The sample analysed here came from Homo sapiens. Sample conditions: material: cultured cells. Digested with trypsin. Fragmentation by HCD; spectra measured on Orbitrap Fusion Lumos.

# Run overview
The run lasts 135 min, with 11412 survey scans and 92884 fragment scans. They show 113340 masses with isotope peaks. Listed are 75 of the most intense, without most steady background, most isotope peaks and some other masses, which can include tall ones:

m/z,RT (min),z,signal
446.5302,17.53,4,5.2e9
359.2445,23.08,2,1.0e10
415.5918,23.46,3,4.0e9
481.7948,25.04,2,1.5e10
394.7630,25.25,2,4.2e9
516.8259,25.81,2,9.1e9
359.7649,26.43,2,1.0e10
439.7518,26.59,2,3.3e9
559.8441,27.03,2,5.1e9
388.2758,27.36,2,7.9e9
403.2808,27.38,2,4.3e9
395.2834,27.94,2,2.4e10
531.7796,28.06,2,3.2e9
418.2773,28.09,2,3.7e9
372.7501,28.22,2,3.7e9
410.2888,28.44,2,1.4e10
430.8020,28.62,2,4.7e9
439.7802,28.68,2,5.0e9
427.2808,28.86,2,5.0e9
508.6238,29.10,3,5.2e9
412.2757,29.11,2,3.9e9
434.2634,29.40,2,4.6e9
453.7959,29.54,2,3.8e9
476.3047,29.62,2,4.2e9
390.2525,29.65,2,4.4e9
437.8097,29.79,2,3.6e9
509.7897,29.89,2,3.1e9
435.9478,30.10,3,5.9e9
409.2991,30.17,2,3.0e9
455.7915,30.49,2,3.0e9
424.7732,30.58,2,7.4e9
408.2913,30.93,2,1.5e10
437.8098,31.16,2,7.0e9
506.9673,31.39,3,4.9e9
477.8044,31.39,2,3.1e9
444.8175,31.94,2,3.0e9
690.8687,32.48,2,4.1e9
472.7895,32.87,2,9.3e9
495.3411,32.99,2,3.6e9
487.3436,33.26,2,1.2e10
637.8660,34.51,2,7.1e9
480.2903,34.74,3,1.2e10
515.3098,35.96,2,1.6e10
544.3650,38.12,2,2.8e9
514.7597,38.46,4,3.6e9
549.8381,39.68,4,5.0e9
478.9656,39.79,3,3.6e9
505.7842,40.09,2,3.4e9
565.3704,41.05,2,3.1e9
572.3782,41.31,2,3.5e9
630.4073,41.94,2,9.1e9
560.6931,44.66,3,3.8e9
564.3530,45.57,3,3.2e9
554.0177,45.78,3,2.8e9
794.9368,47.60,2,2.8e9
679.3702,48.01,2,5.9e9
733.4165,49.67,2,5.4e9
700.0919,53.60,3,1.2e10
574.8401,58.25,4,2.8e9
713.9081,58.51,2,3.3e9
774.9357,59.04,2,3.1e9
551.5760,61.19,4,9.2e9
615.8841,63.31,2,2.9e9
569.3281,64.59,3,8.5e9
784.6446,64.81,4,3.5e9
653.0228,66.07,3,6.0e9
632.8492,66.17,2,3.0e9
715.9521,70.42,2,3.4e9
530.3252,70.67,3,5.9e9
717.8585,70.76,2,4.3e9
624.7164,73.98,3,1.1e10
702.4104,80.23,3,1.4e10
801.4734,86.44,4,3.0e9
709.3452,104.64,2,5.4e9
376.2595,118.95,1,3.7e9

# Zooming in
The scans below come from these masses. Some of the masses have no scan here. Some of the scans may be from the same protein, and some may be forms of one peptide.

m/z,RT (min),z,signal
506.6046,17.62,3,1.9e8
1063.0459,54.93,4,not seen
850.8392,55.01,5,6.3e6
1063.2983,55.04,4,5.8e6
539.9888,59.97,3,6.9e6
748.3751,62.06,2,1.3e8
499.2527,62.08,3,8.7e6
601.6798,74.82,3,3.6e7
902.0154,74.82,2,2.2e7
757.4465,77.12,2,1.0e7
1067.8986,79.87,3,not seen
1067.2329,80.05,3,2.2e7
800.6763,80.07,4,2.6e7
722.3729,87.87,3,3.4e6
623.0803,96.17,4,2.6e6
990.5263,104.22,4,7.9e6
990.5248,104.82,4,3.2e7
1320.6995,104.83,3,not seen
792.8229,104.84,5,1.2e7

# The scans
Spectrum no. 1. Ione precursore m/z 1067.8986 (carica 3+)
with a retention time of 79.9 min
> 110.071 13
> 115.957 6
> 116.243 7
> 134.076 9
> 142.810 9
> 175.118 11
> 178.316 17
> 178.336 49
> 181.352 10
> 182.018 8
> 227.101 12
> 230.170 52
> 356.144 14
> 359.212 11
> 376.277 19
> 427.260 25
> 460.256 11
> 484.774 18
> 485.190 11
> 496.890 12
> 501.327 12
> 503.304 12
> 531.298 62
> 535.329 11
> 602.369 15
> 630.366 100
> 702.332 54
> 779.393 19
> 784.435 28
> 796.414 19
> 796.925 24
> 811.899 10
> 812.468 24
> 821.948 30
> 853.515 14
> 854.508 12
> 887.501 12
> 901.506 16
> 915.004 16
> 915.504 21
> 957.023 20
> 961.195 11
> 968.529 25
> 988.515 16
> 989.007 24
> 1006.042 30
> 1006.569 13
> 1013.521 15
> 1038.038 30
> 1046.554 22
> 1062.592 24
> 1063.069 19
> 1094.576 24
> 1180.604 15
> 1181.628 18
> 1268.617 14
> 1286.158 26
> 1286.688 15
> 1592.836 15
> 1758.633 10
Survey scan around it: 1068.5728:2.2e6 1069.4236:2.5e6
Plausible peptides:
- [TMT6plex]-ETAVPGPLGIEDISPNLSPDDK[TMT6plex]SFSR with an M+2 precursor	toss-up
- [TMT6plex]-ETAVPGPLGIEDISPN[Deamidated]LSPDDK[TMT6plex]SFSR with an M+1 precursor	long shot
From: TP53-binding protein 1 (TP53BP1, Q12888)
Labelled peaks, assuming the first:
630.366  b4
531.298  b3
230.170  whole tag
784.435  b6
427.260  y5++
968.529  y6
1094.576  y18-H2O++
796.414  y12++
484.774  y6++
1180.604  y8
602.369  a4
853.515  y5
503.304  a3
460.256  b2
175.118  y1
359.212  b1

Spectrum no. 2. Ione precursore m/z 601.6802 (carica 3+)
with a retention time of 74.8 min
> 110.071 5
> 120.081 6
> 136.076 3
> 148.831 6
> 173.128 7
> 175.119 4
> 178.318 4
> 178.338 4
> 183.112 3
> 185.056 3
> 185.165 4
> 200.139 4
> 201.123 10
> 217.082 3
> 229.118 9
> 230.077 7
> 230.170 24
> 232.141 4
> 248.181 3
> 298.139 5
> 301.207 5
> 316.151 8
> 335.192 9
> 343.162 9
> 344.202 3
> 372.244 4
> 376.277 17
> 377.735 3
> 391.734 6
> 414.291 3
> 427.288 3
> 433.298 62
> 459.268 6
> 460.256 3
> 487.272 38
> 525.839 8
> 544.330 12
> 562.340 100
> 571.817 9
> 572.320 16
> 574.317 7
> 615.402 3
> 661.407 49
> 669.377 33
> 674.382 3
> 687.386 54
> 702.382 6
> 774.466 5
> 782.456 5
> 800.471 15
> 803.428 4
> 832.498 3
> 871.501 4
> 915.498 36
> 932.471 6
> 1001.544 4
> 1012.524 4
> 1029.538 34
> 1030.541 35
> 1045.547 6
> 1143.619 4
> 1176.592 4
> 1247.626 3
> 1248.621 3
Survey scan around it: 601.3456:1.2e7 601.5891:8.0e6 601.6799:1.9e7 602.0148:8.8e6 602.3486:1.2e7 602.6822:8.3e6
Plausible peptides:
- [TMT6plex]-AADISLDNLVEGK[TMT6plex]	near certain
From: TP53-binding protein 1 (TP53BP1, Q12888)
Labelled peaks:
562.340  y3
433.298  y2
687.386  b5
661.407  y4
487.272  b3
915.498  b7
1030.541  b8 M+1
1029.538  b8
669.377  b5-H2O
230.170  whole tag
376.277  y1
800.471  b6
544.330  y3-H2O
201.123  int IS
229.118  int DI
343.162  int LDN
316.151  int DIS
230.077  int DN
173.128  int IS-CO
301.207  b1
298.139  int DIS-H2O
782.456  b6-H2O
871.501  y6-NH3
1001.544  a8
1012.524  b8-NH3
372.244  b2
183.112  int IS-H2O

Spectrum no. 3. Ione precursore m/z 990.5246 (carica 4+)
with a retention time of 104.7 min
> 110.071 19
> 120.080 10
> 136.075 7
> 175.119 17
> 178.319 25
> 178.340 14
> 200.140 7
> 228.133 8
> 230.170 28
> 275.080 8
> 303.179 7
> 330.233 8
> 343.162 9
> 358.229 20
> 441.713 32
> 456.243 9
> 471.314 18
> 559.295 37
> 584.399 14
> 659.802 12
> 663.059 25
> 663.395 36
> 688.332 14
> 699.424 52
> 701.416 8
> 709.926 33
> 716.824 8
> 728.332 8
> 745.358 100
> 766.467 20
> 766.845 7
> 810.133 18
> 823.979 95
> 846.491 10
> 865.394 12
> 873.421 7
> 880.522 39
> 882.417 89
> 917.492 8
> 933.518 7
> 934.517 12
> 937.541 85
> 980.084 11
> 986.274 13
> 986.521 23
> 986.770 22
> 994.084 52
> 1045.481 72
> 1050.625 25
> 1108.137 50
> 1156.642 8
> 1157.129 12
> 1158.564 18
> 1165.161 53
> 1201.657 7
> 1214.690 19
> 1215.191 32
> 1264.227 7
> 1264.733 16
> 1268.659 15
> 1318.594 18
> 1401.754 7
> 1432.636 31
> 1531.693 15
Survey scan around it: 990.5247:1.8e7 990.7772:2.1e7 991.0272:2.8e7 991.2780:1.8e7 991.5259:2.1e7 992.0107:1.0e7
Plausible peptides:
- [TMT6plex]-QLLDFSQK[TMT6plex]LDINLLDNVVNC[Carbamidomethyl]LYHGEGAQQR	near certain
From: Exportin-1 (XPO1, O14980)
Labelled peaks:
745.358  y7
823.979  b10++
882.417  y8
937.541  b12++
1045.481  y9
1165.161  b16++
699.424  b4
994.084  b13++
1108.137  b15++
880.522  b11++
559.295  y5
709.926  b8++
441.713  y8++
1215.191  b17++ M+1
1432.636  y12
230.170  whole tag
1050.625  b14++
986.521  prec-NH3++++ M+1
986.770  prec-NH3++++ M+2
358.229  b1
766.467  b9++
1214.690  b17++
110.071  imm. H
1158.564  y10
471.314  b2
1318.594  y11
175.119  y1
1264.733  b18++ M+1
1531.693  y13
584.399  b3
688.332  y6
986.274  prec-NH3++++
659.802  y11++
865.394  y8-NH3
846.491  b5
120.080  imm. F
343.162  int DIN
456.243  int LDIN
716.824  y12++
1156.642  b16-NH3++
228.133  int IN
330.233  a1
275.080  int NC[Carbamidomethyl]
701.416  b8-NH3++
728.332  y7-NH3
933.518  b6
136.075  imm. Y
1264.227  b18++
303.179  y2
200.140  int IN-CO

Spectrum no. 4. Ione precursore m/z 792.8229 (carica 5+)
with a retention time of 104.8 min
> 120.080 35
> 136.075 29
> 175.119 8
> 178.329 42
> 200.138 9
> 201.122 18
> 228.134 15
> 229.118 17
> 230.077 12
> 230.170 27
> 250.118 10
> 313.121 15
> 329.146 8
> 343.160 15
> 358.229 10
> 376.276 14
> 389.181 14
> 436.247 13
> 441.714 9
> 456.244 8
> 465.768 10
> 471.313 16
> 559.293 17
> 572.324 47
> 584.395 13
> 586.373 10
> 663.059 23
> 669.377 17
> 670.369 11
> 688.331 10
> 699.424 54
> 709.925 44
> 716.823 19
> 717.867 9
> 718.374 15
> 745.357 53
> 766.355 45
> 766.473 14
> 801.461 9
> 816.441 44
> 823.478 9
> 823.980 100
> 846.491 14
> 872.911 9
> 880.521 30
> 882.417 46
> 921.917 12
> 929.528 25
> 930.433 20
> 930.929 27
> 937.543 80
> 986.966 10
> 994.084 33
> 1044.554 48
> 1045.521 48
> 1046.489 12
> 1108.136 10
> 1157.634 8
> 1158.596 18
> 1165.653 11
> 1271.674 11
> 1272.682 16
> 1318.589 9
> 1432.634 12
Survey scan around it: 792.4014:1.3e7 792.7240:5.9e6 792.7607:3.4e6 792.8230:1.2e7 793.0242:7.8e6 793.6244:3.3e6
Plausible peptides:
- [TMT6plex]-QLLDFSQK[TMT6plex]LDINLLDNVVNC[Carbamidomethyl]LYHGEGAQQR with an M+1 precursor	near certain
From: Exportin-1 (XPO1, O14980)
Labelled peaks:
823.980  b10++
937.543  b12++
699.424  b4
745.357  y7
1044.554  b7-NH3
882.417  y8
766.355  y13++
709.925  b8++
120.080  imm. F
994.084  b13++
880.521  b11++
136.075  imm. Y
230.170  whole tag
930.929  y16++ M+1
930.433  y16++
716.823  y12++
201.122  int LD-CO
559.293  y5
229.118  int LD
471.313  b2
228.134  int IN
343.160  int DIN
846.491  b5
584.395  b3
230.077  int DN
1432.634  y12
921.917  y16-NH3++
586.373  int K[TMT6plex]LD
358.229  b1
1108.136  b15++
688.331  y6
986.966  y17++
441.714  y8++
1318.589  y11
200.138  int IN-CO
872.911  y15++
456.244  int LDIN
329.146  int DNV
175.119  y1

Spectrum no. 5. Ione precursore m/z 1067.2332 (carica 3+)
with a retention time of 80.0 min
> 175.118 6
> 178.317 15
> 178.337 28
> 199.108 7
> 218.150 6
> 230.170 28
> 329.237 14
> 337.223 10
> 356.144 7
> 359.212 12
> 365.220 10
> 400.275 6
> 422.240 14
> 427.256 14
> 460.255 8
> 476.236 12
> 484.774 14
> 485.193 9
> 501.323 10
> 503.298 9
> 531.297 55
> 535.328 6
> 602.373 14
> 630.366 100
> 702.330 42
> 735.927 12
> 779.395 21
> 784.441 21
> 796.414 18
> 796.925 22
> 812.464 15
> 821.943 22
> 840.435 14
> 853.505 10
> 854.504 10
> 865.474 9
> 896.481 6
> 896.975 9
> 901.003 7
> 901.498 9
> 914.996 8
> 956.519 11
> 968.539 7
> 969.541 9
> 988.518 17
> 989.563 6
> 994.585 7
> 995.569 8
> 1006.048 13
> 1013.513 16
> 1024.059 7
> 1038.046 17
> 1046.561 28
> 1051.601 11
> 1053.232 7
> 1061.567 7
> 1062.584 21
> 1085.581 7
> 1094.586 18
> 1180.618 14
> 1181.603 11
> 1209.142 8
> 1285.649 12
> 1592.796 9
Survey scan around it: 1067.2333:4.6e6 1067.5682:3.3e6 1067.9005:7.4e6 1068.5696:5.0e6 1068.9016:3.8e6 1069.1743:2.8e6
Plausible peptides:
- [TMT6plex]-ETAVPGPLGIEDISPNLSPDDK[TMT6plex]SFSR	near certain
From: TP53-binding protein 1 (TP53BP1, Q12888)
Labelled peaks:
630.366  b4
531.297  b3
230.170  whole tag
784.441  b6
796.414  y12++
422.240  int PGPLG
1180.618  y8
602.373  a4
427.256  y5++
484.774  y6++
359.212  b1
1285.649  y22++
1051.601  b9
853.505  y5
854.504  y5 M+1
365.220  int PGPL
896.975  y14++ M+1
503.298  a3
460.255  b2
968.539  y6
1061.567  prec-NH3+++
994.585  b8
896.481  y14++
175.118  y1

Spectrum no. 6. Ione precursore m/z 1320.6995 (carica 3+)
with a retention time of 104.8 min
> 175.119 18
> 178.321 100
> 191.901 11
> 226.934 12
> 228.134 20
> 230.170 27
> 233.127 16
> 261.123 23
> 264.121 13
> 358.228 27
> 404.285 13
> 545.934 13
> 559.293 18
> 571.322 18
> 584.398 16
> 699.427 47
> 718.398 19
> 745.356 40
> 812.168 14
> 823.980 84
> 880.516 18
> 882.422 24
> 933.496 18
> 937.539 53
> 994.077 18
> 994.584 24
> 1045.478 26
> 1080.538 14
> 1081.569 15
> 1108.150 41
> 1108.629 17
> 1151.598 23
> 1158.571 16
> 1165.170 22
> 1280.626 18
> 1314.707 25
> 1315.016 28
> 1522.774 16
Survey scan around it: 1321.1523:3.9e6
Plausible peptides:
- [TMT6plex]-QLLDFSQK[TMT6plex]LDINLLDNVVNC[Carbamidomethyl]LYHGEGAQQR with an M+1 precursor	near certain
From: Exportin-1 (XPO1, O14980)
Labelled peaks:
823.980  b10++
937.539  b12++
699.427  b4
1108.150  b15++
745.356  y7
358.228  b1
230.170  whole tag
1045.478  y9
1314.707  prec-NH3+++
882.422  y8
994.584  b13++ M+1
1165.170  b16++
228.134  int IN
880.516  b11++
175.119  y1
994.077  b13++
559.293  y5
584.398  b3
1158.571  y10

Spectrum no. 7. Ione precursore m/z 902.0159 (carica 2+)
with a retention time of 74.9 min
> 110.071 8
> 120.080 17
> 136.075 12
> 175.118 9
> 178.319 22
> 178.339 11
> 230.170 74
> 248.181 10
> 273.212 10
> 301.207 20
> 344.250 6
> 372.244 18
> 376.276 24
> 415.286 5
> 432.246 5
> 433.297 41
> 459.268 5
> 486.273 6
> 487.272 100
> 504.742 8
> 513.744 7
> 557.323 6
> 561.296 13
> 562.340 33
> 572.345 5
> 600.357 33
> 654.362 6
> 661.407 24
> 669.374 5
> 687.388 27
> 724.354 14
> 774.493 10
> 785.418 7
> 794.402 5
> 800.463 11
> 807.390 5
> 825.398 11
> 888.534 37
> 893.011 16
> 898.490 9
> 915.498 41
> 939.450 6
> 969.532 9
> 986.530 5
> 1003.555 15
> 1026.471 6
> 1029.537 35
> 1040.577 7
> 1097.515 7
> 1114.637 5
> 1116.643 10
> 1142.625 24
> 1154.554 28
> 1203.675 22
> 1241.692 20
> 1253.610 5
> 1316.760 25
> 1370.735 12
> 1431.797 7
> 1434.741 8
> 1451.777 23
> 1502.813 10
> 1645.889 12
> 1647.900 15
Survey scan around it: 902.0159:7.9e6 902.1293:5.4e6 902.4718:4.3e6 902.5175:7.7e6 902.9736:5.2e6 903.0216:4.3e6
Same neutral mass as scan 2, at another charge and at about the same time. Shared peaks include scan 2's b5, b6, b7, b8, y1, y2, y3 and y4.
Plausible peptides:
- [TMT6plex]-AADISLDNLVEGK[TMT6plex]	near certain
From: TP53-binding protein 1 (TP53BP1, Q12888)
Labelled peaks:
487.272  b3
230.170  whole tag
433.297  y2
915.498  b7
888.534  y6
1029.537  b8
600.357  b4
562.340  y3
687.388  b5
1316.760  y10
1142.625  b9
661.407  y4
376.276  y1
1203.675  y9
301.207  b1
1241.692  b10
372.244  b2
893.011  prec-H2O++
1003.555  y7
1370.735  b11
800.463  b6
1116.643  y8
273.212  a1
1502.813  y12
774.493  y5
1431.797  y11
344.250  a2
669.374  b5-H2O
415.286  y2-H2O
986.530  y7-NH3

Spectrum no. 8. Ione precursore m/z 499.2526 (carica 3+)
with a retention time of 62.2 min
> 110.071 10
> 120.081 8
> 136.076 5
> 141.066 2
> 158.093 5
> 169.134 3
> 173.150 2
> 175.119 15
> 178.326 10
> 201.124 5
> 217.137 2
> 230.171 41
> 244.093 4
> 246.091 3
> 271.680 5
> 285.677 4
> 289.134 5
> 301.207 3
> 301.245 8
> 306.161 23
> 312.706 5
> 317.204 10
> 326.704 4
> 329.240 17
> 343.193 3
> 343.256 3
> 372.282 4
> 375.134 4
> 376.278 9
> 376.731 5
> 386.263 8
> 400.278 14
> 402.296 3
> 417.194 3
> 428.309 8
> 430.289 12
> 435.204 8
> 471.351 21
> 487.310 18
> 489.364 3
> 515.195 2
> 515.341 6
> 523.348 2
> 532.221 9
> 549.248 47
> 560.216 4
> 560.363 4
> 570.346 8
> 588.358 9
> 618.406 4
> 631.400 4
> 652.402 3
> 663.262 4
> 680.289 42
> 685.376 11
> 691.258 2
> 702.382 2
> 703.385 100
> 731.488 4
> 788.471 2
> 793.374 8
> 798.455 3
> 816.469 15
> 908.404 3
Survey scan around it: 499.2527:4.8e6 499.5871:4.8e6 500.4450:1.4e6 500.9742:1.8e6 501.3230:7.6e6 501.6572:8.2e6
Plausible peptides:
- [TMT6plex]-SLGTDLMNEMR	near certain
From: Integrin beta-1 (ITGB1, P05556)
Labelled peaks:
703.385  b5
549.248  y4
680.289  y5
230.171  whole tag
306.161  y2
487.310  b3
175.119  y1
816.469  b6
430.289  b2
685.376  b5-H2O
317.204  b1
532.221  y4-NH3
588.358  b4
793.374  y6
435.204  y3
570.346  b4-H2O
158.093  y1-NH3
289.134  y2-NH3
663.262  y5-NH3
244.093  int NE
375.134  int MNE
560.363  a4
798.455  b6-H2O
417.194  y3-H2O
908.404  y7
402.296  a2
246.091  int MN
788.471  a6

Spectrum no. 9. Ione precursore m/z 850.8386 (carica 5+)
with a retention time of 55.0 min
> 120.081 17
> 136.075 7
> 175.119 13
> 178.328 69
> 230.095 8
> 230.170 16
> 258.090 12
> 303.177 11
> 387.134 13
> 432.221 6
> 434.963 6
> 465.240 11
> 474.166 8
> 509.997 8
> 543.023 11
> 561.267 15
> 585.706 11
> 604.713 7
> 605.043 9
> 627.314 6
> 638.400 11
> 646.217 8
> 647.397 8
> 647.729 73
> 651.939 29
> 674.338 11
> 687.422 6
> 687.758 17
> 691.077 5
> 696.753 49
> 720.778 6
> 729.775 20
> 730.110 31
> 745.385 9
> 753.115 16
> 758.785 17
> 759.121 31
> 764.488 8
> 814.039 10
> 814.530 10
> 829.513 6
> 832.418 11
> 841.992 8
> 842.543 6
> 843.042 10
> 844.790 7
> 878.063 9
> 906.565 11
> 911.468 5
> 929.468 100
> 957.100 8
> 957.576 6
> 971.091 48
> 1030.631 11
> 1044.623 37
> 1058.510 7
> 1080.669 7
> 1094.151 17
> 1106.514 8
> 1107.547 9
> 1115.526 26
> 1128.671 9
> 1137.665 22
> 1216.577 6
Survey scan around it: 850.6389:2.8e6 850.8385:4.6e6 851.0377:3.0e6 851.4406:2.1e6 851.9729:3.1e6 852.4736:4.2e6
Plausible peptides:
- [TMT6plex]-K[TMT6plex]SATVK[TMT6plex]PGAVGAGEFVSPC[Carbamidomethyl]ESGDNTGEPSALEEQR with an M+1 precursor	near certain
From: TP53-binding protein 1 (TP53BP1, Q12888)
Labelled peaks:
929.468  y8
647.729  b14+++
696.753  b15+++
971.091  b14++
1044.623  b15++
730.110  b16+++ M+1
759.121  b17+++ M+1
651.939  b6++
1115.526  y10
1137.665  b17++
729.775  b16+++
758.785  b17+++
120.081  imm. F
1094.151  b16++
230.170  whole tag
561.267  y4
387.134  int PC[Carbamidomethyl]E
175.119  y1
258.090  int PC[Carbamidomethyl]
465.240  y8++
832.418  y7
303.177  y2
906.565  b13++
585.706  b12+++
674.338  y5
543.023  b10+++
814.039  b10++
843.042  b11++ M+1
745.385  y6
605.043  b13+++ M+1
878.063  b12++
1128.671  b17-H2O++
230.095  int PC[Carbamidomethyl]-CO
764.488  b9++
509.997  b9+++
646.217  int PC[Carbamidomethyl]ESGD
474.166  int SPC[Carbamidomethyl]E
604.713  b13+++
1058.510  y9
434.963  b6+++
1216.577  y11
432.221  y3
829.513  b4-NH3
842.543  b11++
911.468  y8-H2O

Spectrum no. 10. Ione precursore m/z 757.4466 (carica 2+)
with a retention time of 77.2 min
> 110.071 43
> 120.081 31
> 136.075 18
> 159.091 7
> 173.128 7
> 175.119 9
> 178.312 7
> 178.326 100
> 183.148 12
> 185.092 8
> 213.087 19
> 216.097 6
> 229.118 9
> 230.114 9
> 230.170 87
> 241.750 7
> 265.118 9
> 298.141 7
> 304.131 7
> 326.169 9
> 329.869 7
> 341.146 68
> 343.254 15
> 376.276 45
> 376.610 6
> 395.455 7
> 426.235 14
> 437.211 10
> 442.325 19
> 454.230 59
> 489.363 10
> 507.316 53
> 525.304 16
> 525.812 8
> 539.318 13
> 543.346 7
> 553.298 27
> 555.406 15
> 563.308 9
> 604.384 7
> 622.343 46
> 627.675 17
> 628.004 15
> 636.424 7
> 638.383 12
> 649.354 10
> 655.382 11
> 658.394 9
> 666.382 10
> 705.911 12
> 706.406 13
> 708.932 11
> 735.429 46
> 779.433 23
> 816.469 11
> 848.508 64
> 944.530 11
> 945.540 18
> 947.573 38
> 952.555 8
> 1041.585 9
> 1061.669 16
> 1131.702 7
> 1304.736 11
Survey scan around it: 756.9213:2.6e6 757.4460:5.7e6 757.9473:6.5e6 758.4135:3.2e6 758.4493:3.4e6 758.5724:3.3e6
Plausible peptides:
- IPDQLVILDMK[TMT6plex]	near certain
From: Transmembrane emp24 domain-containing protein 10 (TMED10, P49755)
Labelled peaks:
230.170  whole tag
341.146  int PDQ
848.508  y5
454.230  b4
507.316  y2
735.429  y4
622.343  y3
376.276  y1
947.573  y6
553.298  int PDQLV
426.235  a4
183.148  a2
638.383  a6
649.354  b6-NH3
666.382  b6
326.169  b3

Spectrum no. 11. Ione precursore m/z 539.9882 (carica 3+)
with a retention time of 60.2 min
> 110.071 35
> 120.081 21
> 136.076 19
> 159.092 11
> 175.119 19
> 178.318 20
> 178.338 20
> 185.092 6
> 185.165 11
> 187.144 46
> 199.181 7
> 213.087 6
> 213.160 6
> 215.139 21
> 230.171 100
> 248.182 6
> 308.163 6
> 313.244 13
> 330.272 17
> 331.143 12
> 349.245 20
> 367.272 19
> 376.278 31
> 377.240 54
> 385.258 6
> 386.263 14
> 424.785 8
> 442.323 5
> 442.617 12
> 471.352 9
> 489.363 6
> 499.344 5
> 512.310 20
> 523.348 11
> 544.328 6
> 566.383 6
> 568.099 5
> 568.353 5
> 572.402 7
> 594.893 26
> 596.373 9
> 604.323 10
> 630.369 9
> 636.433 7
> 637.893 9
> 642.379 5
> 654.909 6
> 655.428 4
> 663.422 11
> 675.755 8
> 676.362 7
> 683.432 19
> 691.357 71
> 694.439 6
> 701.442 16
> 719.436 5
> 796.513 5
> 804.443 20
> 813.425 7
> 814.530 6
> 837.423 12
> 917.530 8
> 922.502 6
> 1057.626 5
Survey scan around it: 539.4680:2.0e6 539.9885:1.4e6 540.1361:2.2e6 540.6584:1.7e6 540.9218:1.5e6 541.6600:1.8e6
Plausible peptides:
- ETLK[TMT6plex]LISGWVSR	near certain
From: Exportin-1 (XPO1, O14980)
Labelled peaks:
230.171  whole tag
691.357  y6
804.443  y7
175.119  y1
683.432  b4-H2O
701.442  b4
331.143  int SGW
159.092  imm. W
604.323  y5
637.893  y9++
917.530  y8
572.402  int TLK[TMT6plex]
814.530  b5
213.087  b2-H2O
694.439  y10++
796.513  b5-H2O

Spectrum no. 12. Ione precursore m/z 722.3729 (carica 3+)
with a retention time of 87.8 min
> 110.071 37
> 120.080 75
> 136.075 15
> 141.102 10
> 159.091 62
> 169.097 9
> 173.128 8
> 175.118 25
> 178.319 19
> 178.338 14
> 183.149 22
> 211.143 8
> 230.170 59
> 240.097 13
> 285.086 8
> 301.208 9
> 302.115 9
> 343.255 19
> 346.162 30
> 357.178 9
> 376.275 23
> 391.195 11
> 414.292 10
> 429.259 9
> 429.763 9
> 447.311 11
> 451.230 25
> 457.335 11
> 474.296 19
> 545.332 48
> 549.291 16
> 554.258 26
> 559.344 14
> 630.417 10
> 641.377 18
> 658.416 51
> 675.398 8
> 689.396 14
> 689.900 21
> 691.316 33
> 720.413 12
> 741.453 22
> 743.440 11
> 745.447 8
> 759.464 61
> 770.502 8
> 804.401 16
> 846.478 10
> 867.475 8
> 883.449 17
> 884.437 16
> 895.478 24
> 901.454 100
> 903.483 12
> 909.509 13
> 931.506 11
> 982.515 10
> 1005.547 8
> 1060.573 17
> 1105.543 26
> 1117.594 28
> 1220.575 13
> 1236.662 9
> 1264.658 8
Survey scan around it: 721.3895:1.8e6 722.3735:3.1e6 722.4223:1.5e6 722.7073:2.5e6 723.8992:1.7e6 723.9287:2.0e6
Plausible peptides:
- [TMT6plex]-LMALTWDGFPLHYSER	near certain
From: DNA polymerase subunit gamma-1 (POLG, P54098)
Labelled peaks:
901.454  y7
120.080  imm. F
159.091  imm. W
759.464  b5
230.170  whole tag
658.416  b4
545.332  b3
110.071  imm. H
691.316  y5
346.162  y5++
1117.594  b8
1105.543  y9
554.258  y4
175.118  y1
451.230  y7++
741.453  b5-H2O
183.149  int PL-CO
343.255  b1
474.296  b2
883.449  y7-H2O
1060.573  b7
804.401  y6
136.075  imm. Y
1220.575  y10
391.195  y3
302.115  int WD
1236.662  a9
211.143  int PL
1264.658  b9

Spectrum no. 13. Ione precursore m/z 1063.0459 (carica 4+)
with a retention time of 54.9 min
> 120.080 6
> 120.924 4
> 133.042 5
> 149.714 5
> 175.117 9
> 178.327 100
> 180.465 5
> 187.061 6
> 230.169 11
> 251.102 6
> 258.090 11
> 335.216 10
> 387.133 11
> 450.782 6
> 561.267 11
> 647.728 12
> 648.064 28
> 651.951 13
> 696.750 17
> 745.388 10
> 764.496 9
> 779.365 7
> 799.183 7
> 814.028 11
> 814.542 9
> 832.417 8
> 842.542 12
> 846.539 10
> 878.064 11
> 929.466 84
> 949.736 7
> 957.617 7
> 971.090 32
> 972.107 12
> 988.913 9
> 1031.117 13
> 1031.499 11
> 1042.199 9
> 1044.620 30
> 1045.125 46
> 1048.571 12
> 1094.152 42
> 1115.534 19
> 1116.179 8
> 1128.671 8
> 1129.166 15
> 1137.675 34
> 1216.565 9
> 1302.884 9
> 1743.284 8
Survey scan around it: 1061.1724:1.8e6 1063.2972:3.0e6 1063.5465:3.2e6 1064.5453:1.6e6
Plausible peptides:
- [TMT6plex]-K[TMT6plex]SATVK[TMT6plex]PGAVGAGEFVSPC[Carbamidomethyl]ESGDNTGEPSALEEQR	near certain
From: TP53-binding protein 1 (TP53BP1, Q12888)
Labelled peaks:
929.466  y8
1045.125  b15++ M+1
1094.152  b16++
1137.675  b17++
971.090  b14++
1044.620  b15++
1115.534  y10
696.750  b15+++
1129.166  b17-NH3++
651.951  b6++
647.728  b14+++
842.542  b11++
561.267  y4
230.169  whole tag
258.090  int PC[Carbamidomethyl]
387.133  int PC[Carbamidomethyl]E
814.028  b10++
878.064  b12++
846.539  b4
745.388  y6
1302.884  b6
1216.565  y11
175.117  y1
764.496  b9++
1128.671  b17-H2O++
832.417  y7
120.080  imm. F
133.042  imm. C(cam)

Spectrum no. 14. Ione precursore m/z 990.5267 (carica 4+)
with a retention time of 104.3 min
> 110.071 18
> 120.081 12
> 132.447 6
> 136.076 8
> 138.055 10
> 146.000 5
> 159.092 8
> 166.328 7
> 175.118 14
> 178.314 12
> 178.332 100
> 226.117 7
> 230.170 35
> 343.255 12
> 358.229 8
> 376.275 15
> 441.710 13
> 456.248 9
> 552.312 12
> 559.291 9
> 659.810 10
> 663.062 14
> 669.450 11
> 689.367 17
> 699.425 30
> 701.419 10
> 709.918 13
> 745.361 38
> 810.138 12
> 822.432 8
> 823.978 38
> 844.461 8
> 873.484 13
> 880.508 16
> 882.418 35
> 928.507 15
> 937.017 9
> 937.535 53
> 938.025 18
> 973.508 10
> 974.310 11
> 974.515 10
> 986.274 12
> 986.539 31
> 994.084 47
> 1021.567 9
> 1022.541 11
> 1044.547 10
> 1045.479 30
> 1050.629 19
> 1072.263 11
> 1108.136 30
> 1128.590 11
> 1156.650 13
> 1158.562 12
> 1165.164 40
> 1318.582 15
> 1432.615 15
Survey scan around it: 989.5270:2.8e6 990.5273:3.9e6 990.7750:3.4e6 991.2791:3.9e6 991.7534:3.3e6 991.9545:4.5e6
The same precursor as scan 3 and at about the same time. Shared peaks include that scan's y7, y8, y8++, y9, y10, y11, y11++ and y12.
Plausible peptides:
- [TMT6plex]-QLLDFSQK[TMT6plex]LDINLLDNVVNC[Carbamidomethyl]LYHGEGAQQR	near certain
From: Exportin-1 (XPO1, O14980)
Labelled peaks:
937.535  b12++
994.084  b13++
1165.164  b16++
823.978  b10++
745.361  y7
230.170  whole tag
882.418  y8
1108.136  b15++
1045.479  y9
699.425  b4
1050.629  b14++
110.071  imm. H
880.508  b11++
1432.615  y12
1318.582  y11
175.118  y1
1156.650  b16-NH3++
441.710  y8++
709.918  b8++
120.081  imm. F
986.274  prec-NH3++++
1158.562  y10
1072.263  b23+++
659.810  y11++
701.419  b8-NH3++
1044.547  b7-NH3
559.291  y5
456.248  int LDIN
136.076  imm. Y
358.229  b1

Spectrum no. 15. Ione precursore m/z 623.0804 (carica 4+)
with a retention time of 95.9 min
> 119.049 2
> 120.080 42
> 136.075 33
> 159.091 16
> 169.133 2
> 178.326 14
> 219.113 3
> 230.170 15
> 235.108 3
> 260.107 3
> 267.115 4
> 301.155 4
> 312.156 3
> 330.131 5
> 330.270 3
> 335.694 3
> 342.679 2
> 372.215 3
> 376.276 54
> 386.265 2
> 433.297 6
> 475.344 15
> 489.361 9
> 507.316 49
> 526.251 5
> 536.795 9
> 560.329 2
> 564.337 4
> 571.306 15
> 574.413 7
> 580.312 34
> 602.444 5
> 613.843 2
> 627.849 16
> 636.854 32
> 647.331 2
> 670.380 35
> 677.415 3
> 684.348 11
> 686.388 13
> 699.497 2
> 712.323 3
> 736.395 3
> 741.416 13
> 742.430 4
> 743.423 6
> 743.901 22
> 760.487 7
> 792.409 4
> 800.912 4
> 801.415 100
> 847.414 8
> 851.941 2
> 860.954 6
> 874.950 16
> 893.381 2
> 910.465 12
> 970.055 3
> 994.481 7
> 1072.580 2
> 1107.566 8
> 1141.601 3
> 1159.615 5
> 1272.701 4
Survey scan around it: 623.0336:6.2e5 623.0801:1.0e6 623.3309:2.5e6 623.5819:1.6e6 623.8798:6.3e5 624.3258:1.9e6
Plausible peptides:
- [TMT6plex]-RLEDLSESIVN[Deamidated]DFAYMK[TMT6plex]	near certain
From: Transmembrane emp24 domain-containing protein 10 (TMED10, P49755)
Labelled peaks:
801.415  b12++
376.276  y1
507.316  y2
120.080  imm. F
670.380  y3
580.312  b8++
136.075  imm. Y
636.854  b9++
743.901  b11++
627.849  b9-H2O++
874.950  b13++
571.306  b8-H2O++
230.170  whole tag
686.388  b10++
741.416  y4
910.465  b14++
536.795  b7++
743.423  b4
330.131  int VN[Deamidated]D
1159.615  b8
792.409  b12-H2O++
1272.701  b9
219.113  int FA
235.108  int AY
335.694  y3++
372.215  b4++
1141.601  b8-H2O
1072.580  b7

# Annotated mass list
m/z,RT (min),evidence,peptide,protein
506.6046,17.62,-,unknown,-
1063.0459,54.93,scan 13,[TMT6plex]-K[TMT6plex]SATVK[TMT6plex]PGAVGAGEFVSPC[Carbamidomethyl]ESGDNTGEPSALEEQR,TP53BP1
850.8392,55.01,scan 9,[TMT6plex]-K[TMT6plex]SATVK[TMT6plex]PGAVGAGEFVSPC[Carbamidomethyl]ESGDNTGEPSALEEQR with an M+1 precursor,TP53BP1
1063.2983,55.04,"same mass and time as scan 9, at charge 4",[TMT6plex]-K[TMT6plex]SATVK[TMT6plex]PGAVGAGEFVSPC[Carbamidomethyl]ESGDNTGEPSALEEQR with an M+1 precursor,TP53BP1
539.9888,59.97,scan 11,ETLK[TMT6plex]LISGWVSR,XPO1
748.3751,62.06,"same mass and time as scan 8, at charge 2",[TMT6plex]-SLGTDLMNEMR,ITGB1
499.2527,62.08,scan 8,[TMT6plex]-SLGTDLMNEMR,ITGB1
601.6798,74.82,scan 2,[TMT6plex]-AADISLDNLVEGK[TMT6plex],TP53BP1
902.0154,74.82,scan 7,[TMT6plex]-AADISLDNLVEGK[TMT6plex],TP53BP1
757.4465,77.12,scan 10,IPDQLVILDMK[TMT6plex],TMED10
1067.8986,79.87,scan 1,[TMT6plex]-ETAVPGPLGIEDISPNLSPDDK[TMT6plex]SFSR with an M+2 precursor (uncertain),TP53BP1
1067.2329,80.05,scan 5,[TMT6plex]-ETAVPGPLGIEDISPNLSPDDK[TMT6plex]SFSR,TP53BP1
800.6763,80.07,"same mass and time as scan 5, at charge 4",[TMT6plex]-ETAVPGPLGIEDISPNLSPDDK[TMT6plex]SFSR,TP53BP1
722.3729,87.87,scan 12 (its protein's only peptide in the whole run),[TMT6plex]-LMALTWDGFPLHYSER,POLG (rests on one peptide)
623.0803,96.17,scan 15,[TMT6plex]-RLEDLSESIVN[Deamidated]DFAYMK[TMT6plex],TMED10
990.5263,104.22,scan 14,[TMT6plex]-QLLDFSQK[TMT6plex]LDINLLDNVVNC[Carbamidomethyl]LYHGEGAQQR,XPO1
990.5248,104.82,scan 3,[TMT6plex]-QLLDFSQK[TMT6plex]LDINLLDNVVNC[Carbamidomethyl]LYHGEGAQQR,XPO1
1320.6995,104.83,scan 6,[TMT6plex]-QLLDFSQK[TMT6plex]LDINLLDNVVNC[Carbamidomethyl]LYHGEGAQQR with an M+1 precursor,XPO1
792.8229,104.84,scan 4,[TMT6plex]-QLLDFSQK[TMT6plex]LDINLLDNVVNC[Carbamidomethyl]LYHGEGAQQR with an M+1 precursor,XPO1

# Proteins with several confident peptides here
- Scans 1, 2, 5, 7, 9 and 13: 3 peptides of TP53-binding protein 1 (TP53BP1, Q12888). These scans cover residues 1413-1438, 1614-1626 and 1685-1719 of its 1972 residues.
- Scans 3, 4, 6, 11 and 14: 2 peptides of Exportin-1 (XPO1, O14980). These scans cover residues 15-44 and 754-765 of its 1071 residues.
- Scans 10 and 15: 2 peptides of Transmembrane emp24 domain-containing protein 10 (TMED10, P49755). These scans cover residues 117-127 and 153-169 of its 219 residues.